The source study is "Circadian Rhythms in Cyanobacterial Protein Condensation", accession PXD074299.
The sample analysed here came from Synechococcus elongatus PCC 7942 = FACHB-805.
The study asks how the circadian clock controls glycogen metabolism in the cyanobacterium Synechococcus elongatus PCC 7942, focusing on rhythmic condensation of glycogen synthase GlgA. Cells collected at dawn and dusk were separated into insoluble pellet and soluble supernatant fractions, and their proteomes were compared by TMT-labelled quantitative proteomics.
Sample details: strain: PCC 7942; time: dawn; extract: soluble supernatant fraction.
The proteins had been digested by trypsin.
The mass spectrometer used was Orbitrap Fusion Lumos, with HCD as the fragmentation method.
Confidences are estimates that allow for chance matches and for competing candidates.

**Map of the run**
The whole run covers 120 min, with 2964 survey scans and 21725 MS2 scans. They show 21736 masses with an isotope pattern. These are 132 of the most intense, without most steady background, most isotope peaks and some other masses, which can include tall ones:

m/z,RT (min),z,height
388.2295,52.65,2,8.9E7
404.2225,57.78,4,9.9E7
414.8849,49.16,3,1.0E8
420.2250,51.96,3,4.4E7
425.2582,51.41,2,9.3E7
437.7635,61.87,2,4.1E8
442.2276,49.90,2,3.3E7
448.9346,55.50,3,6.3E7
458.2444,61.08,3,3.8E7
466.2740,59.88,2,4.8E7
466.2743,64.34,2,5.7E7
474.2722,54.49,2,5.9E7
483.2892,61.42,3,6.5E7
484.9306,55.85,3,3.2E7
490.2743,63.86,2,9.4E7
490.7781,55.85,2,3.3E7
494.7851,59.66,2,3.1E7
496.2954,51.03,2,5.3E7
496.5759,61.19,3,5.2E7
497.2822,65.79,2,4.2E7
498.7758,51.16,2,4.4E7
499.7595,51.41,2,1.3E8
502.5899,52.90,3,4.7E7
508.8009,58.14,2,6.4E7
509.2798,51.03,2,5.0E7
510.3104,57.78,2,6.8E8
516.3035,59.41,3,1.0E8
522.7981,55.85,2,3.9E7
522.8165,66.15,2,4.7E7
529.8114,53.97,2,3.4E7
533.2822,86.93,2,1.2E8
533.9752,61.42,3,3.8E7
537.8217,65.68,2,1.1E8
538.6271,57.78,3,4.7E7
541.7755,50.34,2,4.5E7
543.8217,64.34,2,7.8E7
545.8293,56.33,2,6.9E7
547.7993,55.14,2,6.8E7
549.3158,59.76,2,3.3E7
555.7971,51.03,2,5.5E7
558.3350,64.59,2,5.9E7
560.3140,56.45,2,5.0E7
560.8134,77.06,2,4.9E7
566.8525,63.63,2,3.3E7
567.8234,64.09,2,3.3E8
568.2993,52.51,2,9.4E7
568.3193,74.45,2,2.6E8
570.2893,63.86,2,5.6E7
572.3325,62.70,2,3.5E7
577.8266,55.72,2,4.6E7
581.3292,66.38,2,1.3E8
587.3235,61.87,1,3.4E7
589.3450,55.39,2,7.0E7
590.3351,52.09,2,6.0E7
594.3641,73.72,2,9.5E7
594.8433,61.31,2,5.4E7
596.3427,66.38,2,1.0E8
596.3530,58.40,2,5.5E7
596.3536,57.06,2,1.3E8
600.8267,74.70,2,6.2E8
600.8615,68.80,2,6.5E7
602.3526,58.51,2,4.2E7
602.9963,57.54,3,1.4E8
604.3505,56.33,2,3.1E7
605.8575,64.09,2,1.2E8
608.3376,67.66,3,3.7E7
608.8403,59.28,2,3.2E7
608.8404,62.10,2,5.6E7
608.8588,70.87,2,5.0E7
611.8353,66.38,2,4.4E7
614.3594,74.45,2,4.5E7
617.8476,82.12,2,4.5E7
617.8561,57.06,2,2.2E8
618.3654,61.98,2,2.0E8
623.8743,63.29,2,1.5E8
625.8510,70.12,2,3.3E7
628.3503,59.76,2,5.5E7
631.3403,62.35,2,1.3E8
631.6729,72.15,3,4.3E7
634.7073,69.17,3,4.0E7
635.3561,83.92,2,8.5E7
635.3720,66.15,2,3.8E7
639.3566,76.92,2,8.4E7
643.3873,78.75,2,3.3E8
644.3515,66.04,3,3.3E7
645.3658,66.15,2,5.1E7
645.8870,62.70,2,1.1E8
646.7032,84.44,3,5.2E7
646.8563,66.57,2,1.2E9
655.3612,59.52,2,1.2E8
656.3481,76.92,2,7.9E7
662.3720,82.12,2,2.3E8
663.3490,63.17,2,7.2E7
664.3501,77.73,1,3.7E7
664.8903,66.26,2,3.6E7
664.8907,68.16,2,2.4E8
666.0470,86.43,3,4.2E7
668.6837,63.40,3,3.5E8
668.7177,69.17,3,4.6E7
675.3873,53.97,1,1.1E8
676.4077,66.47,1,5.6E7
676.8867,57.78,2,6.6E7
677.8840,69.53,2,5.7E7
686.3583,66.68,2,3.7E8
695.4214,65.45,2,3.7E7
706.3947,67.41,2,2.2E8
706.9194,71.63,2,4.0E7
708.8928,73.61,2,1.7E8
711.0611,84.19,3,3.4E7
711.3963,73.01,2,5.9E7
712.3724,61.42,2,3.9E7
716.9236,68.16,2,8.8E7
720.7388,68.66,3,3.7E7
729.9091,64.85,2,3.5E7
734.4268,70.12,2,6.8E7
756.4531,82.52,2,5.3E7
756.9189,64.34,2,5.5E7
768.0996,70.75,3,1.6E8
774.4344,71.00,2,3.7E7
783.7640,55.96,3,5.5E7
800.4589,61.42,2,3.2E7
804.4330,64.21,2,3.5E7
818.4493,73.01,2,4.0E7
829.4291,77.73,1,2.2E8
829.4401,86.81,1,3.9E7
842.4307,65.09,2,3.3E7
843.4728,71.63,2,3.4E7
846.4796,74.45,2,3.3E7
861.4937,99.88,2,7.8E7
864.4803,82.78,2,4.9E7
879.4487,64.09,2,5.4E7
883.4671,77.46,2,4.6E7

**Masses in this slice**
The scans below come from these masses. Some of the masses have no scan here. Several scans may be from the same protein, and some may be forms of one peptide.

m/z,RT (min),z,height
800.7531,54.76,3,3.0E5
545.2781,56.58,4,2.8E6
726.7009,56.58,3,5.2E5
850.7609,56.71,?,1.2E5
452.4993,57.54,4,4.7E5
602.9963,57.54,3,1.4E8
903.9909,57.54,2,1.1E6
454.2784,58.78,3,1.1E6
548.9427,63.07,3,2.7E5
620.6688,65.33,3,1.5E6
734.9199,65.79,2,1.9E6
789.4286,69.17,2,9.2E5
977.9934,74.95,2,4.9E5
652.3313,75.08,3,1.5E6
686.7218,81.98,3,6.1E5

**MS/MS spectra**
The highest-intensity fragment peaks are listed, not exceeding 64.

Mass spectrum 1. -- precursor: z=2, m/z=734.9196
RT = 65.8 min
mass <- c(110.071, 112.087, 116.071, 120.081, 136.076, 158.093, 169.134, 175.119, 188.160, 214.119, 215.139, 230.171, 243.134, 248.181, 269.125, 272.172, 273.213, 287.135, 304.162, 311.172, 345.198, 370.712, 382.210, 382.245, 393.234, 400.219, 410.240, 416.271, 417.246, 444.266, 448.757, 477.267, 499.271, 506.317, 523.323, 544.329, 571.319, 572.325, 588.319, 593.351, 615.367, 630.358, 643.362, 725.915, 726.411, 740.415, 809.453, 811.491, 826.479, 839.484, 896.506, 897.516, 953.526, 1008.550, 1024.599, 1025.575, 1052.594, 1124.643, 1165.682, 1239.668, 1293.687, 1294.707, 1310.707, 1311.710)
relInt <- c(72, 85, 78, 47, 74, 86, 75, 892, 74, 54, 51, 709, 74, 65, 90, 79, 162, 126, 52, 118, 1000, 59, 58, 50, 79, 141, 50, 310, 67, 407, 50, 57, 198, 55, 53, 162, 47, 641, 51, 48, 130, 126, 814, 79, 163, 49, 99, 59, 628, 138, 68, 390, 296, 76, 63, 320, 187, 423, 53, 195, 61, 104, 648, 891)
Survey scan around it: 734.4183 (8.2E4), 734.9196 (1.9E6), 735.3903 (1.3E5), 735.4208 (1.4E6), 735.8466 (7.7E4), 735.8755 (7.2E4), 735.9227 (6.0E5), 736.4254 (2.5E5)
Annotation: imm R-NH3 (112.087); y1-NH3 (158.093); y1 (175.119); int(VGG) (214.119); int(LE-CO) (215.139); cleaved tag (230.171); int(LE) (243.134); y2-NH3 (287.135); y2 (304.162); int(PVGG) (311.172); b1 (345.198); y3-NH3 (400.219); int(PVGGV) (410.240); a2 (416.271); y3 (417.246); b2 (444.266); int(PVGGVL) (523.323); a3 (544.329); b3 (572.325); a4 (615.367); y6 (630.358); b4 (643.362); precursor-H2O²⁺ (725.915); precursor-NH3²⁺ (726.411); b5 (740.415); y8-NH3 (809.453); a6 (811.491); y8 (826.479); b6 (839.484); b7 (896.506); y9 (897.516); b8 (953.526); y10-NH3 (1008.550); a9 (1024.599); y10 (1025.575); b9 (1052.594); y11 (1124.643); b10 (1165.682)
Likeliest peptide: (tmt)-DVQAPVGGVLER [firm]
Source protein: Hemolysin secretion protein-like (Synpcc7942_1904, Q31LY5)

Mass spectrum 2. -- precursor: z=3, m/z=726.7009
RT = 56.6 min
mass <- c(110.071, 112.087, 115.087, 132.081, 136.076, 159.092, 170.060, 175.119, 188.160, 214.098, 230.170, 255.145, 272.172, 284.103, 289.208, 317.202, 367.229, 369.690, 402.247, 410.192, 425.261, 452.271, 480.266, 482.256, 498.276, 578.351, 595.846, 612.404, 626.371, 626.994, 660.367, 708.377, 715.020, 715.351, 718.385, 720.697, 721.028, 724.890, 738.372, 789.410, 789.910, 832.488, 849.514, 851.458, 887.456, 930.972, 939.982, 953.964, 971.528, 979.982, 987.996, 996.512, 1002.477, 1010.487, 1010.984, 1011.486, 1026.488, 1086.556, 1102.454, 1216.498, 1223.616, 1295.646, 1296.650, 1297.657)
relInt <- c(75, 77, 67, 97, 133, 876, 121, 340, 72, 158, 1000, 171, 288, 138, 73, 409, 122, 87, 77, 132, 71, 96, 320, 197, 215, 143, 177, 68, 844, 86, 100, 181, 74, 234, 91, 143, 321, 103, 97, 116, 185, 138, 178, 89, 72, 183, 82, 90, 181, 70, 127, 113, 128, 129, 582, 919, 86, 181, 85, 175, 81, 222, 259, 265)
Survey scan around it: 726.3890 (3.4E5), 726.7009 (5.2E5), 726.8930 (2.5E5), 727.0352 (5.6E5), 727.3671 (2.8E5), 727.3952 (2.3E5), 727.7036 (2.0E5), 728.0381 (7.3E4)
Annotation: imm R-NH3 (112.087); imm Y (136.076); imm W (159.092); y1 (175.119); cleaved tag (230.170); y2-NH3 (255.145); y2 (272.172); b2-NH3 (284.103); y5²⁺ (425.261); int(GYK(tmt)) (578.351); y9²⁺ (595.846); y3-NH3 (612.404); y10²⁺ (660.367); precursor-H2O³⁺ (720.697); precursor-NH3³⁺ (721.028); y11²⁺ (724.890); y12²⁺ (789.410); y12²⁺ iso1 (789.910); y5-NH3 (832.488); y5 (849.514); y14-NH3²⁺ (887.456); y15-NH3²⁺ (930.972); b15²⁺ (953.964); y16-NH3²⁺ (987.996); y16²⁺ (996.512); b10 (1102.454); b11 (1216.498)
Likeliest peptide: WNSGREEEGGNLGYK(tmt)PR [firm]
Source protein: Glutamine synthetase (Synpcc7942_2156, Q31L83)

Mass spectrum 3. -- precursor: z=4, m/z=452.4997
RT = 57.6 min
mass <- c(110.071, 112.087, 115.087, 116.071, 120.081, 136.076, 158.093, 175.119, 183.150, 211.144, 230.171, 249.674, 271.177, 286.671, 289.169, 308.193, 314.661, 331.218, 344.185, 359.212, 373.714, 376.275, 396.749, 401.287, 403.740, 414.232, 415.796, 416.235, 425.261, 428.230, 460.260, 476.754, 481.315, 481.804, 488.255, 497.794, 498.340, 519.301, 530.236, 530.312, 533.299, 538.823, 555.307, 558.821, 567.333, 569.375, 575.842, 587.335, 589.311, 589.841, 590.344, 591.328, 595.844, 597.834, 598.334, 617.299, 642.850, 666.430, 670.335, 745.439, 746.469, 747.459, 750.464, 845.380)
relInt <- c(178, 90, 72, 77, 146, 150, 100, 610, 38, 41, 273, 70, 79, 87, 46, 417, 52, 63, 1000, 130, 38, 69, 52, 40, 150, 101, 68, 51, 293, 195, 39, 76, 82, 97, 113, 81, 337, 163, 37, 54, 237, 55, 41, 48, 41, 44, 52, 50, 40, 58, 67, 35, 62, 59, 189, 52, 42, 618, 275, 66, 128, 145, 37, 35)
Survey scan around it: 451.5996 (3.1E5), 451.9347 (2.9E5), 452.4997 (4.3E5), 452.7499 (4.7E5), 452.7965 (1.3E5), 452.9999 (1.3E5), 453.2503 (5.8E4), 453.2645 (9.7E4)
Compared with scan 2, this peptide measures about 371.11 Da lighter. The peaks in common include scan 2's y1, y5²⁺ and y9²⁺. Shifted by that mass: scan 2's b11 to 845.380 (b6 here).
Annotation: imm R-NH3 (112.087); imm Y (136.076); y1-NH3 (158.093); y1 (175.119); cleaved tag (230.171); a1 (331.218); b1 (359.212); y4²⁺ (396.749); y5²⁺ (425.261); a2 (460.260); y6²⁺ (481.804); b2 (488.255); y7-NH3²⁺ (530.312); y7²⁺ (538.823); y8-NH3²⁺ (558.821); y8²⁺ (567.333); y9-NH3²⁺ (587.335); y9²⁺ (595.844); b3 (617.299); b6 (845.380)
Likeliest peptide: (tmt)-EEEGGNLGYK(tmt)PR [firm]
Source protein: Glutamine synthetase (Synpcc7942_2156, Q31L83)

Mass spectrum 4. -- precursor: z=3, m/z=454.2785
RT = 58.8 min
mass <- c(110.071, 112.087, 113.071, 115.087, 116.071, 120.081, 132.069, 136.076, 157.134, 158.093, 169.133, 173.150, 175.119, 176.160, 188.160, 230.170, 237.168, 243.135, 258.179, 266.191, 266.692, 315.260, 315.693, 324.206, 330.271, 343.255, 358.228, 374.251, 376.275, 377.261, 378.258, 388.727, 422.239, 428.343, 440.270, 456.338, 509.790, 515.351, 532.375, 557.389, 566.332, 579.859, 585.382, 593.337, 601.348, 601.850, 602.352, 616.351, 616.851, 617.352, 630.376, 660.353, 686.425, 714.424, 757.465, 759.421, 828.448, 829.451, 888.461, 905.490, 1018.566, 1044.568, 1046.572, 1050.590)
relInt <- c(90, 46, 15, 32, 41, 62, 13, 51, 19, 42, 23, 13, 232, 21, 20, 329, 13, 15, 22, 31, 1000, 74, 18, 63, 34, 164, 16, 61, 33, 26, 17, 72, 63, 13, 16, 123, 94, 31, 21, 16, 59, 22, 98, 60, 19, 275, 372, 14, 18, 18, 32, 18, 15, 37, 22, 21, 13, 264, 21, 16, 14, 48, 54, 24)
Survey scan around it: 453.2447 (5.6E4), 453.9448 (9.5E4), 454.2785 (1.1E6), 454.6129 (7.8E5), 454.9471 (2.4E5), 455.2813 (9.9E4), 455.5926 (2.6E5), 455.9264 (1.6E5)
Annotation: imm R-NH3 (112.087); y1-NH3 (158.093); y1 (175.119); cleaved tag (230.170); int(IE) (243.135); y2-NH3²⁺ (258.179); y2²⁺ (266.692); a1 (315.260); y3-NH3²⁺ (315.693); y3²⁺ (324.206); b1 (343.255); y4²⁺ (388.727); a2 (428.343); b2 (456.338); y6²⁺ (509.790); y2-NH3 (515.351); y2 (532.375); a3 (557.389); b3 (585.382); y3-NH3 (630.376); a4 (686.425); b4 (714.424); y4-NH3 (759.421); b5 (829.451); y5-NH3 (888.461); y5 (905.490); y6 (1018.566)
Likeliest peptide: (tmt)-IIEEDK(tmt)R [firm]
Source protein: Rieske domain-containing protein (Synpcc7942_2035, Q31LK4)

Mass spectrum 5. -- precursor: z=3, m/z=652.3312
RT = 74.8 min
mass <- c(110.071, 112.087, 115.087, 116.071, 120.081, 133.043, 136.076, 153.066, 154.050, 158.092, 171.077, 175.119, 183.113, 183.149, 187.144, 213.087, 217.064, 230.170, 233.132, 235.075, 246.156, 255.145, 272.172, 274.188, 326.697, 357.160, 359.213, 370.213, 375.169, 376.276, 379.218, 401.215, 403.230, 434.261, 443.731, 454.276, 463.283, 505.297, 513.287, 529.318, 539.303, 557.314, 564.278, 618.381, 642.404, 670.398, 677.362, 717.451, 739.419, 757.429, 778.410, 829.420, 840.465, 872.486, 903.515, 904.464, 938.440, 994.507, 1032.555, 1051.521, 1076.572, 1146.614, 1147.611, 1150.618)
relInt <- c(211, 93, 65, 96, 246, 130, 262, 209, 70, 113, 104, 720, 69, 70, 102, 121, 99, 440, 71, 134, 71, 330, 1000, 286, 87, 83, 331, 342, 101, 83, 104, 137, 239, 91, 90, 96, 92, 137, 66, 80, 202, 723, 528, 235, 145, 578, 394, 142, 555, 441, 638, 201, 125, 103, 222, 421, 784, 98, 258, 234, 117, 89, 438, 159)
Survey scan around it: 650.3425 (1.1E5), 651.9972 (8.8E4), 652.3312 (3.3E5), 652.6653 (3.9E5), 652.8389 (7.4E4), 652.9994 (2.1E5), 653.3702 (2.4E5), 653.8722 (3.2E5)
Annotation: imm R-NH3 (112.087); imm C(cam) (133.043); imm Y (136.076); y1-NH3 (158.092); y1 (175.119); int(SM(ox)-H2O) (217.064); cleaved tag (230.170); int(SM(ox)) (235.075); y2-NH3 (255.145); y2 (272.172); int(IC(cam)T-H2O) (357.160); b1 (359.213); int(IC(cam)T) (375.169); y3 (401.215); a3 (529.318); b3-H2O (539.303); b3 (557.314); y4 (564.278); a4 (642.404); b4 (670.398); y5 (677.362); b5-H2O (739.419); b5 (757.429); y6 (778.410); b6-CH4SO (840.465); b6 (904.464); y7 (938.440); y8 (1051.521)
Likeliest peptide: (tmt)-EPTLSM(ox)IC(cam)TIYEPR [firm]
Source protein: Glutamine synthetase (Synpcc7942_2156, Q31L83)

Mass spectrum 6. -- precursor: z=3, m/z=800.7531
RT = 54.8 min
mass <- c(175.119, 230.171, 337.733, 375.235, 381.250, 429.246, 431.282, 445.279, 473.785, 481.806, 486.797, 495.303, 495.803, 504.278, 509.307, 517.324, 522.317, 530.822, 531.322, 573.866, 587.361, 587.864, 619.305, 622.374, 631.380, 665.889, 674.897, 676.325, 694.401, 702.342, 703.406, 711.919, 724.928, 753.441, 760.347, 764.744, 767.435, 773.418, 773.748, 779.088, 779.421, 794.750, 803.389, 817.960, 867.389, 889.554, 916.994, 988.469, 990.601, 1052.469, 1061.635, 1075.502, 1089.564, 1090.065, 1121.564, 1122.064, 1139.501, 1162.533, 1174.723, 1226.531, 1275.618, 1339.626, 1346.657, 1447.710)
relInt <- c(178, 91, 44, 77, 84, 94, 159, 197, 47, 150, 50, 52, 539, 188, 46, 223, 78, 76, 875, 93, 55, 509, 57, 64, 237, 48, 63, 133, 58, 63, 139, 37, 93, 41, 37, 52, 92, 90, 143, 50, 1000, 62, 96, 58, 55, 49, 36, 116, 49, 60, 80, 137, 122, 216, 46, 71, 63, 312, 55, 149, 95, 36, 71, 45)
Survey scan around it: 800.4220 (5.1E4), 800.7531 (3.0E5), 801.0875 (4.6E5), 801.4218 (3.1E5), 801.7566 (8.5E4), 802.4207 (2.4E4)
Annotation: y1 (175.119); cleaved tag (230.171); b2²⁺ (337.733); y3 (375.235); b3²⁺ (381.250); b4²⁺ (445.279); b5-H2O²⁺ (486.797); b5²⁺ (495.803); y4 (504.278); b6-H2O²⁺ (522.317); b6²⁺ (531.322); b7²⁺ (587.864); y5 (619.305); b8-H2O²⁺ (622.374); b8²⁺ (631.380); b9-H2O²⁺ (665.889); b9²⁺ (674.897); b10-H2O²⁺ (694.401); y6-CH4SO (702.342); b10²⁺ (703.406); b11²⁺ (767.435); precursor-CH4SO³⁺ (779.421); precursor-H2O³⁺ (794.750); y7-CH4SO (803.389); b12²⁺ (817.960); y7 (867.389); b4 (889.554); y9-CH4SO (988.469); b5 (990.601); y9 (1052.469); b6 (1061.635); y10-CH4SO (1075.502); y10 (1139.501); y11-CH4SO (1162.533); b7 (1174.723); y11 (1226.531); y12-CH4SO (1275.618); y12 (1339.626); y13-CH4SO (1346.657); y14-CH4SO (1447.710)
Likeliest peptide: (tmt)-K(tmt)SSQTAISSGQTM(ox)DETVR [firm]
Source protein: Methyl-accepting chemotaxis sensory transducer with phytochrome sensor (Synpcc7942_0858, Q31PY1)

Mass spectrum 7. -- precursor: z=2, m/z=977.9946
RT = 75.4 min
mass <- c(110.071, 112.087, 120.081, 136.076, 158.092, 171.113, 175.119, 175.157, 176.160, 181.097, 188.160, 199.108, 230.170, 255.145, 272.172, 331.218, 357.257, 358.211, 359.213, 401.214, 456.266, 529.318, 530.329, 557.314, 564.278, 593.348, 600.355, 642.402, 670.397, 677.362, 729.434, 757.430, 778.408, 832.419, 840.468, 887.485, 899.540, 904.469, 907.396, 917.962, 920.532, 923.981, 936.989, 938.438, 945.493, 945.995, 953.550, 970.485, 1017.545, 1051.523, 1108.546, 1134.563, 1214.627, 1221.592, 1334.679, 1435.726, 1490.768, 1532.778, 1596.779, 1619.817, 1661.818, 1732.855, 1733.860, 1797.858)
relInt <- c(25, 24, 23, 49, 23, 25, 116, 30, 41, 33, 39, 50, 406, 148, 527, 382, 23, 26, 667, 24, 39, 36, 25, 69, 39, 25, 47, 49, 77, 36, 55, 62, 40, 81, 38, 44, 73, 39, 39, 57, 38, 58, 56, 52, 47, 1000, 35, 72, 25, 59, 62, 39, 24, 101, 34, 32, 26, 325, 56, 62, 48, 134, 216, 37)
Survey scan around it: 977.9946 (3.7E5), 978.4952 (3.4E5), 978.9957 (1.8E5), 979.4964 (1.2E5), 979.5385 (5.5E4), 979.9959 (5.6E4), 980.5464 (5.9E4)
The same neutral mass as scan 5, in a different charge state. The peaks in common include that scan's y1, y2, y3, y4, y5, y6, y7 and y8.
Annotation: imm R-NH3 (112.087); imm Y (136.076); y1-NH3 (158.092); int(PT-CO) (171.113); y1 (175.119); int(PT-H2O) (181.097); int(PT) (199.108); cleaved tag (230.170); y2-NH3 (255.145); y2 (272.172); a1 (331.218); b1 (359.213); y3 (401.214); b2 (456.266); a3 (529.318); a3 iso1 (530.329); b3 (557.314); y4 (564.278); a4 (642.402); b4 (670.397); y5 (677.362); a5 (729.434); b5 (757.430); y6 (778.408); b6-CH4SO (840.468); b6 (904.469); y7 (938.438); precursor-CH4SO²⁺ (945.995); b7-CH4SO (953.550); b7 (1017.545); y8 (1051.523); y9-CH4SO (1134.563); b9-CH4SO (1214.627); y10-CH4SO (1221.592); y11-CH4SO (1334.679); y12-CH4SO (1435.726); b11-CH4SO (1490.768); y13-CH4SO (1532.778); y13 (1596.779); b12-CH4SO (1619.817)
Likeliest peptide: (tmt)-EPTLSM(ox)IC(cam)TIYEPR [firm]
Source protein: Glutamine synthetase (Synpcc7942_2156, Q31L83)

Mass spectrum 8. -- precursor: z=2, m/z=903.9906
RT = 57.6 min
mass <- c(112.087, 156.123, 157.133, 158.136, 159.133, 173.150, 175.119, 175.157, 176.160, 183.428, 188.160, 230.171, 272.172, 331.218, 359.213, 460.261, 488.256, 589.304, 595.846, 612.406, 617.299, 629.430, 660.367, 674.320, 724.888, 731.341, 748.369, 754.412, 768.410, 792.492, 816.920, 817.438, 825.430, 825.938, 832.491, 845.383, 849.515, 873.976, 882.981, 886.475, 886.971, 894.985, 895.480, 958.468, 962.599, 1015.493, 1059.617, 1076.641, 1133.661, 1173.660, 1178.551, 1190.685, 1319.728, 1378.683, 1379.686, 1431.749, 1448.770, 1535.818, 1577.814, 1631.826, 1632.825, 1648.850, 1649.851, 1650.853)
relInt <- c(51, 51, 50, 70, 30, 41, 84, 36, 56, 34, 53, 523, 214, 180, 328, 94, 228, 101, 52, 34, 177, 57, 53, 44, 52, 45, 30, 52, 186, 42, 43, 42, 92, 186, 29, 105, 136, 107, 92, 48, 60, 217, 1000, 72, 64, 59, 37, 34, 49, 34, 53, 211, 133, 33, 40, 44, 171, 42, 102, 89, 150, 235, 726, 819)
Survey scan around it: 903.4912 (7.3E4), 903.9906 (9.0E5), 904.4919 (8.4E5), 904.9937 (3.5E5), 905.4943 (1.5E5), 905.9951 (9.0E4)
Same neutral mass as scan 3, in a different charge state and at about the same time. Shared peaks include that scan's b1, b2, b3, b6, y1 and y9²⁺.
Annotation: imm R-NH3 (112.087); y1 (175.119); cleaved tag (230.171); y2 (272.172); a1 (331.218); b1 (359.213); a2 (460.261); b2 (488.256); a3 (589.304); y9²⁺ (595.846); y3-NH3 (612.406); b3 (617.299); y3 (629.430); y10²⁺ (660.367); b4 (674.320); y11²⁺ (724.888); b5 (731.341); b10²⁺ (768.410); y4 (792.492); y5-NH3 (832.491); b6 (845.383); y5 (849.515); precursor-H2O²⁺ (894.985); precursor-NH3²⁺ (895.480); b7 (958.468); y6 (962.599); b8 (1015.493); y7-NH3 (1059.617); y7 (1076.641); y8 (1133.661); y9-NH3 (1173.660); b9 (1178.551); y9 (1190.685); y10 (1319.728); y11-NH3 (1431.749); y11 (1448.770); b10 (1535.818)
Likeliest peptide: (tmt)-EEEGGNLGYK(tmt)PR [firm]
Source protein: Glutamine synthetase (Synpcc7942_2156, Q31L83)

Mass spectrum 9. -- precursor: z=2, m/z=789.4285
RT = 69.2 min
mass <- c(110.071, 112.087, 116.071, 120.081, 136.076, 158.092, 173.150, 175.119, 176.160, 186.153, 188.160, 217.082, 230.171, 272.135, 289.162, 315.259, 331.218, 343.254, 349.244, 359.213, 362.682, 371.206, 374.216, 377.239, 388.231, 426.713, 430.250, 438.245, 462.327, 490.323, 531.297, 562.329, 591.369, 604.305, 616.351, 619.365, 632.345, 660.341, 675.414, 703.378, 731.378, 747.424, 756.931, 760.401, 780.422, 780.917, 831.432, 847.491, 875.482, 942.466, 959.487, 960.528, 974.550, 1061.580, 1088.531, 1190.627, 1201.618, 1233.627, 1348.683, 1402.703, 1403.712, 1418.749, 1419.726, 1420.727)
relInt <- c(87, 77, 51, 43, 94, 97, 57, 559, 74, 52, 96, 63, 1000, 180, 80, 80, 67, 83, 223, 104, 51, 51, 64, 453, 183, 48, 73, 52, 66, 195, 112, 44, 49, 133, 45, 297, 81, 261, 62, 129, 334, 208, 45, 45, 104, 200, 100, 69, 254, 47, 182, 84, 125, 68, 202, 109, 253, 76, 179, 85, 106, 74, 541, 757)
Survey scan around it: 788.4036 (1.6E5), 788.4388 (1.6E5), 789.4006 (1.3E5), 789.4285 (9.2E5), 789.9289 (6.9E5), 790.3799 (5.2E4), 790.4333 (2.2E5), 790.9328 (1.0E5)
Annotation: imm R-NH3 (112.087); imm F (120.081); y1-NH3 (158.092); y1 (175.119); int(SE) (217.082); cleaved tag (230.171); y2-NH3 (272.135); y2 (289.162); a1 (349.244); y3-NH3 (371.206); b1 (377.239); y3 (388.231); a2 (462.327); b2 (490.323); a3 (591.369); y5 (604.305); b3 (619.365); y6 (703.378); b4 (747.424); precursor-H2O²⁺ (780.422); precursor-NH3²⁺ (780.917); y7 (831.432); a5 (847.491); b5 (875.482); y8-NH3 (942.466); y8 (959.487); b6 (974.550); b7 (1061.580); y9 (1088.531); b8 (1190.627); y10 (1201.618)
Likeliest peptide: (tmt)-FLEQQVSEVNR [firm]
Source protein: Methyl-accepting chemotaxis sensory transducer with phytochrome sensor (Synpcc7942_0858, Q31PY1)

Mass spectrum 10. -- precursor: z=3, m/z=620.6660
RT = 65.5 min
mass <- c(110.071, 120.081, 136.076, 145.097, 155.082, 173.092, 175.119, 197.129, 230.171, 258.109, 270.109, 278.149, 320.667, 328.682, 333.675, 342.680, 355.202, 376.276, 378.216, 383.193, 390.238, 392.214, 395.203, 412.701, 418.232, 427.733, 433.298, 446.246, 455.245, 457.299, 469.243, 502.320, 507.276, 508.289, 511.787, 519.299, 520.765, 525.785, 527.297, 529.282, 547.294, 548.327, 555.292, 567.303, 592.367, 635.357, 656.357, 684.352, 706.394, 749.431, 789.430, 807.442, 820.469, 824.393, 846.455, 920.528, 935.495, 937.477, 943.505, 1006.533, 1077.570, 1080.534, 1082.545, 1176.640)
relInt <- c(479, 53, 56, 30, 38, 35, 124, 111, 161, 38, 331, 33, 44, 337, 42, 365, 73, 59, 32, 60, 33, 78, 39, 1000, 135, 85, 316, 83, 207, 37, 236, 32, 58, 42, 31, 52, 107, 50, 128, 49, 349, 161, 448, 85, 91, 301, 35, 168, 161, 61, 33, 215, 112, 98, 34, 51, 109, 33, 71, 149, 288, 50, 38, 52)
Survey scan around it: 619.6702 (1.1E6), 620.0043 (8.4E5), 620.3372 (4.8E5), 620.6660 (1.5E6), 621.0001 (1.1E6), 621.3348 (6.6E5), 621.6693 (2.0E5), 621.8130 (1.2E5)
Annotation: imm H (110.071); imm Y (136.076); y1 (175.119); cleaved tag (230.171); int(AAD) (258.109); b4-H2O²⁺ (333.675); b4²⁺ (342.680); b5²⁺ (392.214); y3 (395.203); b6²⁺ (427.733); b2 (446.246); y4 (508.289); a3 (519.299); b8²⁺ (520.765); b3-H2O (529.282); b3 (547.294); a4 (656.357); b4 (684.352); y6 (749.431); y7 (820.469); y8 (935.495); y9 (1006.533); y10 (1077.570); y11 (1176.640)
Likeliest peptide: (tmt)-SETHVAADALQIGYR [firm]
Source protein: Rieske domain-containing protein (Synpcc7942_2035, Q31LK4)

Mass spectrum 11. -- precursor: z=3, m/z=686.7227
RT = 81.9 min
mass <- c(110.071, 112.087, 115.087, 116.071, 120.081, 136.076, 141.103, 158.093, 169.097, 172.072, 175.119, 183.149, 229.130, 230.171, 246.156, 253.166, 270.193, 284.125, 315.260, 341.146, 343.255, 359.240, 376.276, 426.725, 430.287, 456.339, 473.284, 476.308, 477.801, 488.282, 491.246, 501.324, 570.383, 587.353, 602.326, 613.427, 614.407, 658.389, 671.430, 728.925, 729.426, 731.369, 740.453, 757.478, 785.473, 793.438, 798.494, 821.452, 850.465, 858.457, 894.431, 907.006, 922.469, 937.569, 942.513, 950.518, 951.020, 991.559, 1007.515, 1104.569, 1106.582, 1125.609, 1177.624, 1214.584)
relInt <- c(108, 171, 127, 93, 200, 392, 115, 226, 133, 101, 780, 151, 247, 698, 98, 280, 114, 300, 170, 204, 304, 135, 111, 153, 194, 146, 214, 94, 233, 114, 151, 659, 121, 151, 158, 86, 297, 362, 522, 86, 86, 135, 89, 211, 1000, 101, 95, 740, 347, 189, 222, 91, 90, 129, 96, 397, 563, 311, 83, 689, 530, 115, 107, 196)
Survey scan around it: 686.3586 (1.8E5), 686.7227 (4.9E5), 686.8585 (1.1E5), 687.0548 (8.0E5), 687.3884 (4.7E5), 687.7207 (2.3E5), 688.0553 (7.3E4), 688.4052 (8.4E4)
Annotation: imm R-NH3 (112.087); imm Y (136.076); y1-NH3 (158.093); y1 (175.119); y2-NH3 (229.130); cleaved tag (230.171); y2 (246.156); a1 (315.260); b1 (343.255); y3 (359.240); b2 (456.339); y5 (473.284); b6²⁺ (477.801); b3 (570.383); y6 (602.326); b10²⁺ (728.925); b10²⁺ iso1 (729.426); y7 (731.369); b11²⁺ (793.438); b5 (798.494); b13²⁺ (850.465); y15²⁺ (858.457); y8 (894.431); b14²⁺ (907.006); b6-NH3 (937.569); y9 (1007.515); y10 (1104.569)
Likeliest peptide: (tmt)-ILNDLRPLYEEGGIAR [firm]
Source protein: Hemolysin secretion protein-like (Synpcc7942_1904, Q31LY5)
Further peaks fit a co-eluting peptide: (tmt)-SIAIGNPADGIYAVEIAR/3 at m/z 687.05, with b2 (430.287); y4 (488.282); b3 (501.324); y5 (587.353); b4 (614.407); y6 (658.389); b5 (671.430); b6 (785.473); y7 (821.452); y9 (991.559); y10 (1106.582); b10 (1125.609); y11 (1177.624)

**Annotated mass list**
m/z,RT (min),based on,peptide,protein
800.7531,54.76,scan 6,(tmt)-K(tmt)SSQTAISSGQTM(ox)DETVR,Methyl-accepting chemotaxis sensory transducer with phytochrome sensor (Q31PY1)
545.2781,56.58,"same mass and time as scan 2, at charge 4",WNSGREEEGGNLGYK(tmt)PR,Glutamine synthetase (Q31L83)
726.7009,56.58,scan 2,WNSGREEEGGNLGYK(tmt)PR,Glutamine synthetase (Q31L83)
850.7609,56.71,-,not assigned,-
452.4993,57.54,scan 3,(tmt)-EEEGGNLGYK(tmt)PR,Glutamine synthetase (Q31L83)
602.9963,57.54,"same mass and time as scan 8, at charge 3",(tmt)-EEEGGNLGYK(tmt)PR,Glutamine synthetase (Q31L83)
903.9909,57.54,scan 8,(tmt)-EEEGGNLGYK(tmt)PR,Glutamine synthetase (Q31L83)
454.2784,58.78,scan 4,(tmt)-IIEEDK(tmt)R,Rieske domain-containing protein (Q31LK4)
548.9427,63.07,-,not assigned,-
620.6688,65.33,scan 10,(tmt)-SETHVAADALQIGYR,Rieske domain-containing protein (Q31LK4)
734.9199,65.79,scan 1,(tmt)-DVQAPVGGVLER,Hemolysin secretion protein-like (Q31LY5)
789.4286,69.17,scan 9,(tmt)-FLEQQVSEVNR,Methyl-accepting chemotaxis sensory transducer with phytochrome sensor (Q31PY1)
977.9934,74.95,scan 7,(tmt)-EPTLSM(ox)IC(cam)TIYEPR,Glutamine synthetase (Q31L83)
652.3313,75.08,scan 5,(tmt)-EPTLSM(ox)IC(cam)TIYEPR,Glutamine synthetase (Q31L83)
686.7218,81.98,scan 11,(tmt)-ILNDLRPLYEEGGIAR,Hemolysin secretion protein-like (Q31LY5)

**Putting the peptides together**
- Scans 1 and 11: 2 peptides of Hemolysin secretion protein-like (Synpcc7942_1904, Q31LY5). These scans cover residues 78-89 and 198-213 of its 441 residues.
- Scans 2, 3, 5, 7 and 8: 3 peptides of Glutamine synthetase (Synpcc7942_2156, Q31L83). These scans cover residues 85-98 and 161-177 of its 473 residues.
- Scans 4 and 10: 2 peptides of Rieske domain-containing protein (Synpcc7942_2035, Q31LK4). These scans cover residues 281-287 and 303-317 of its 345 residues.
- Scans 6 and 9: 2 peptides of Methyl-accepting chemotaxis sensory transducer with phytochrome sensor (Synpcc7942_0858, Q31PY1). These scans cover residues 707-717 and 1189-1206 of its 1406 residues.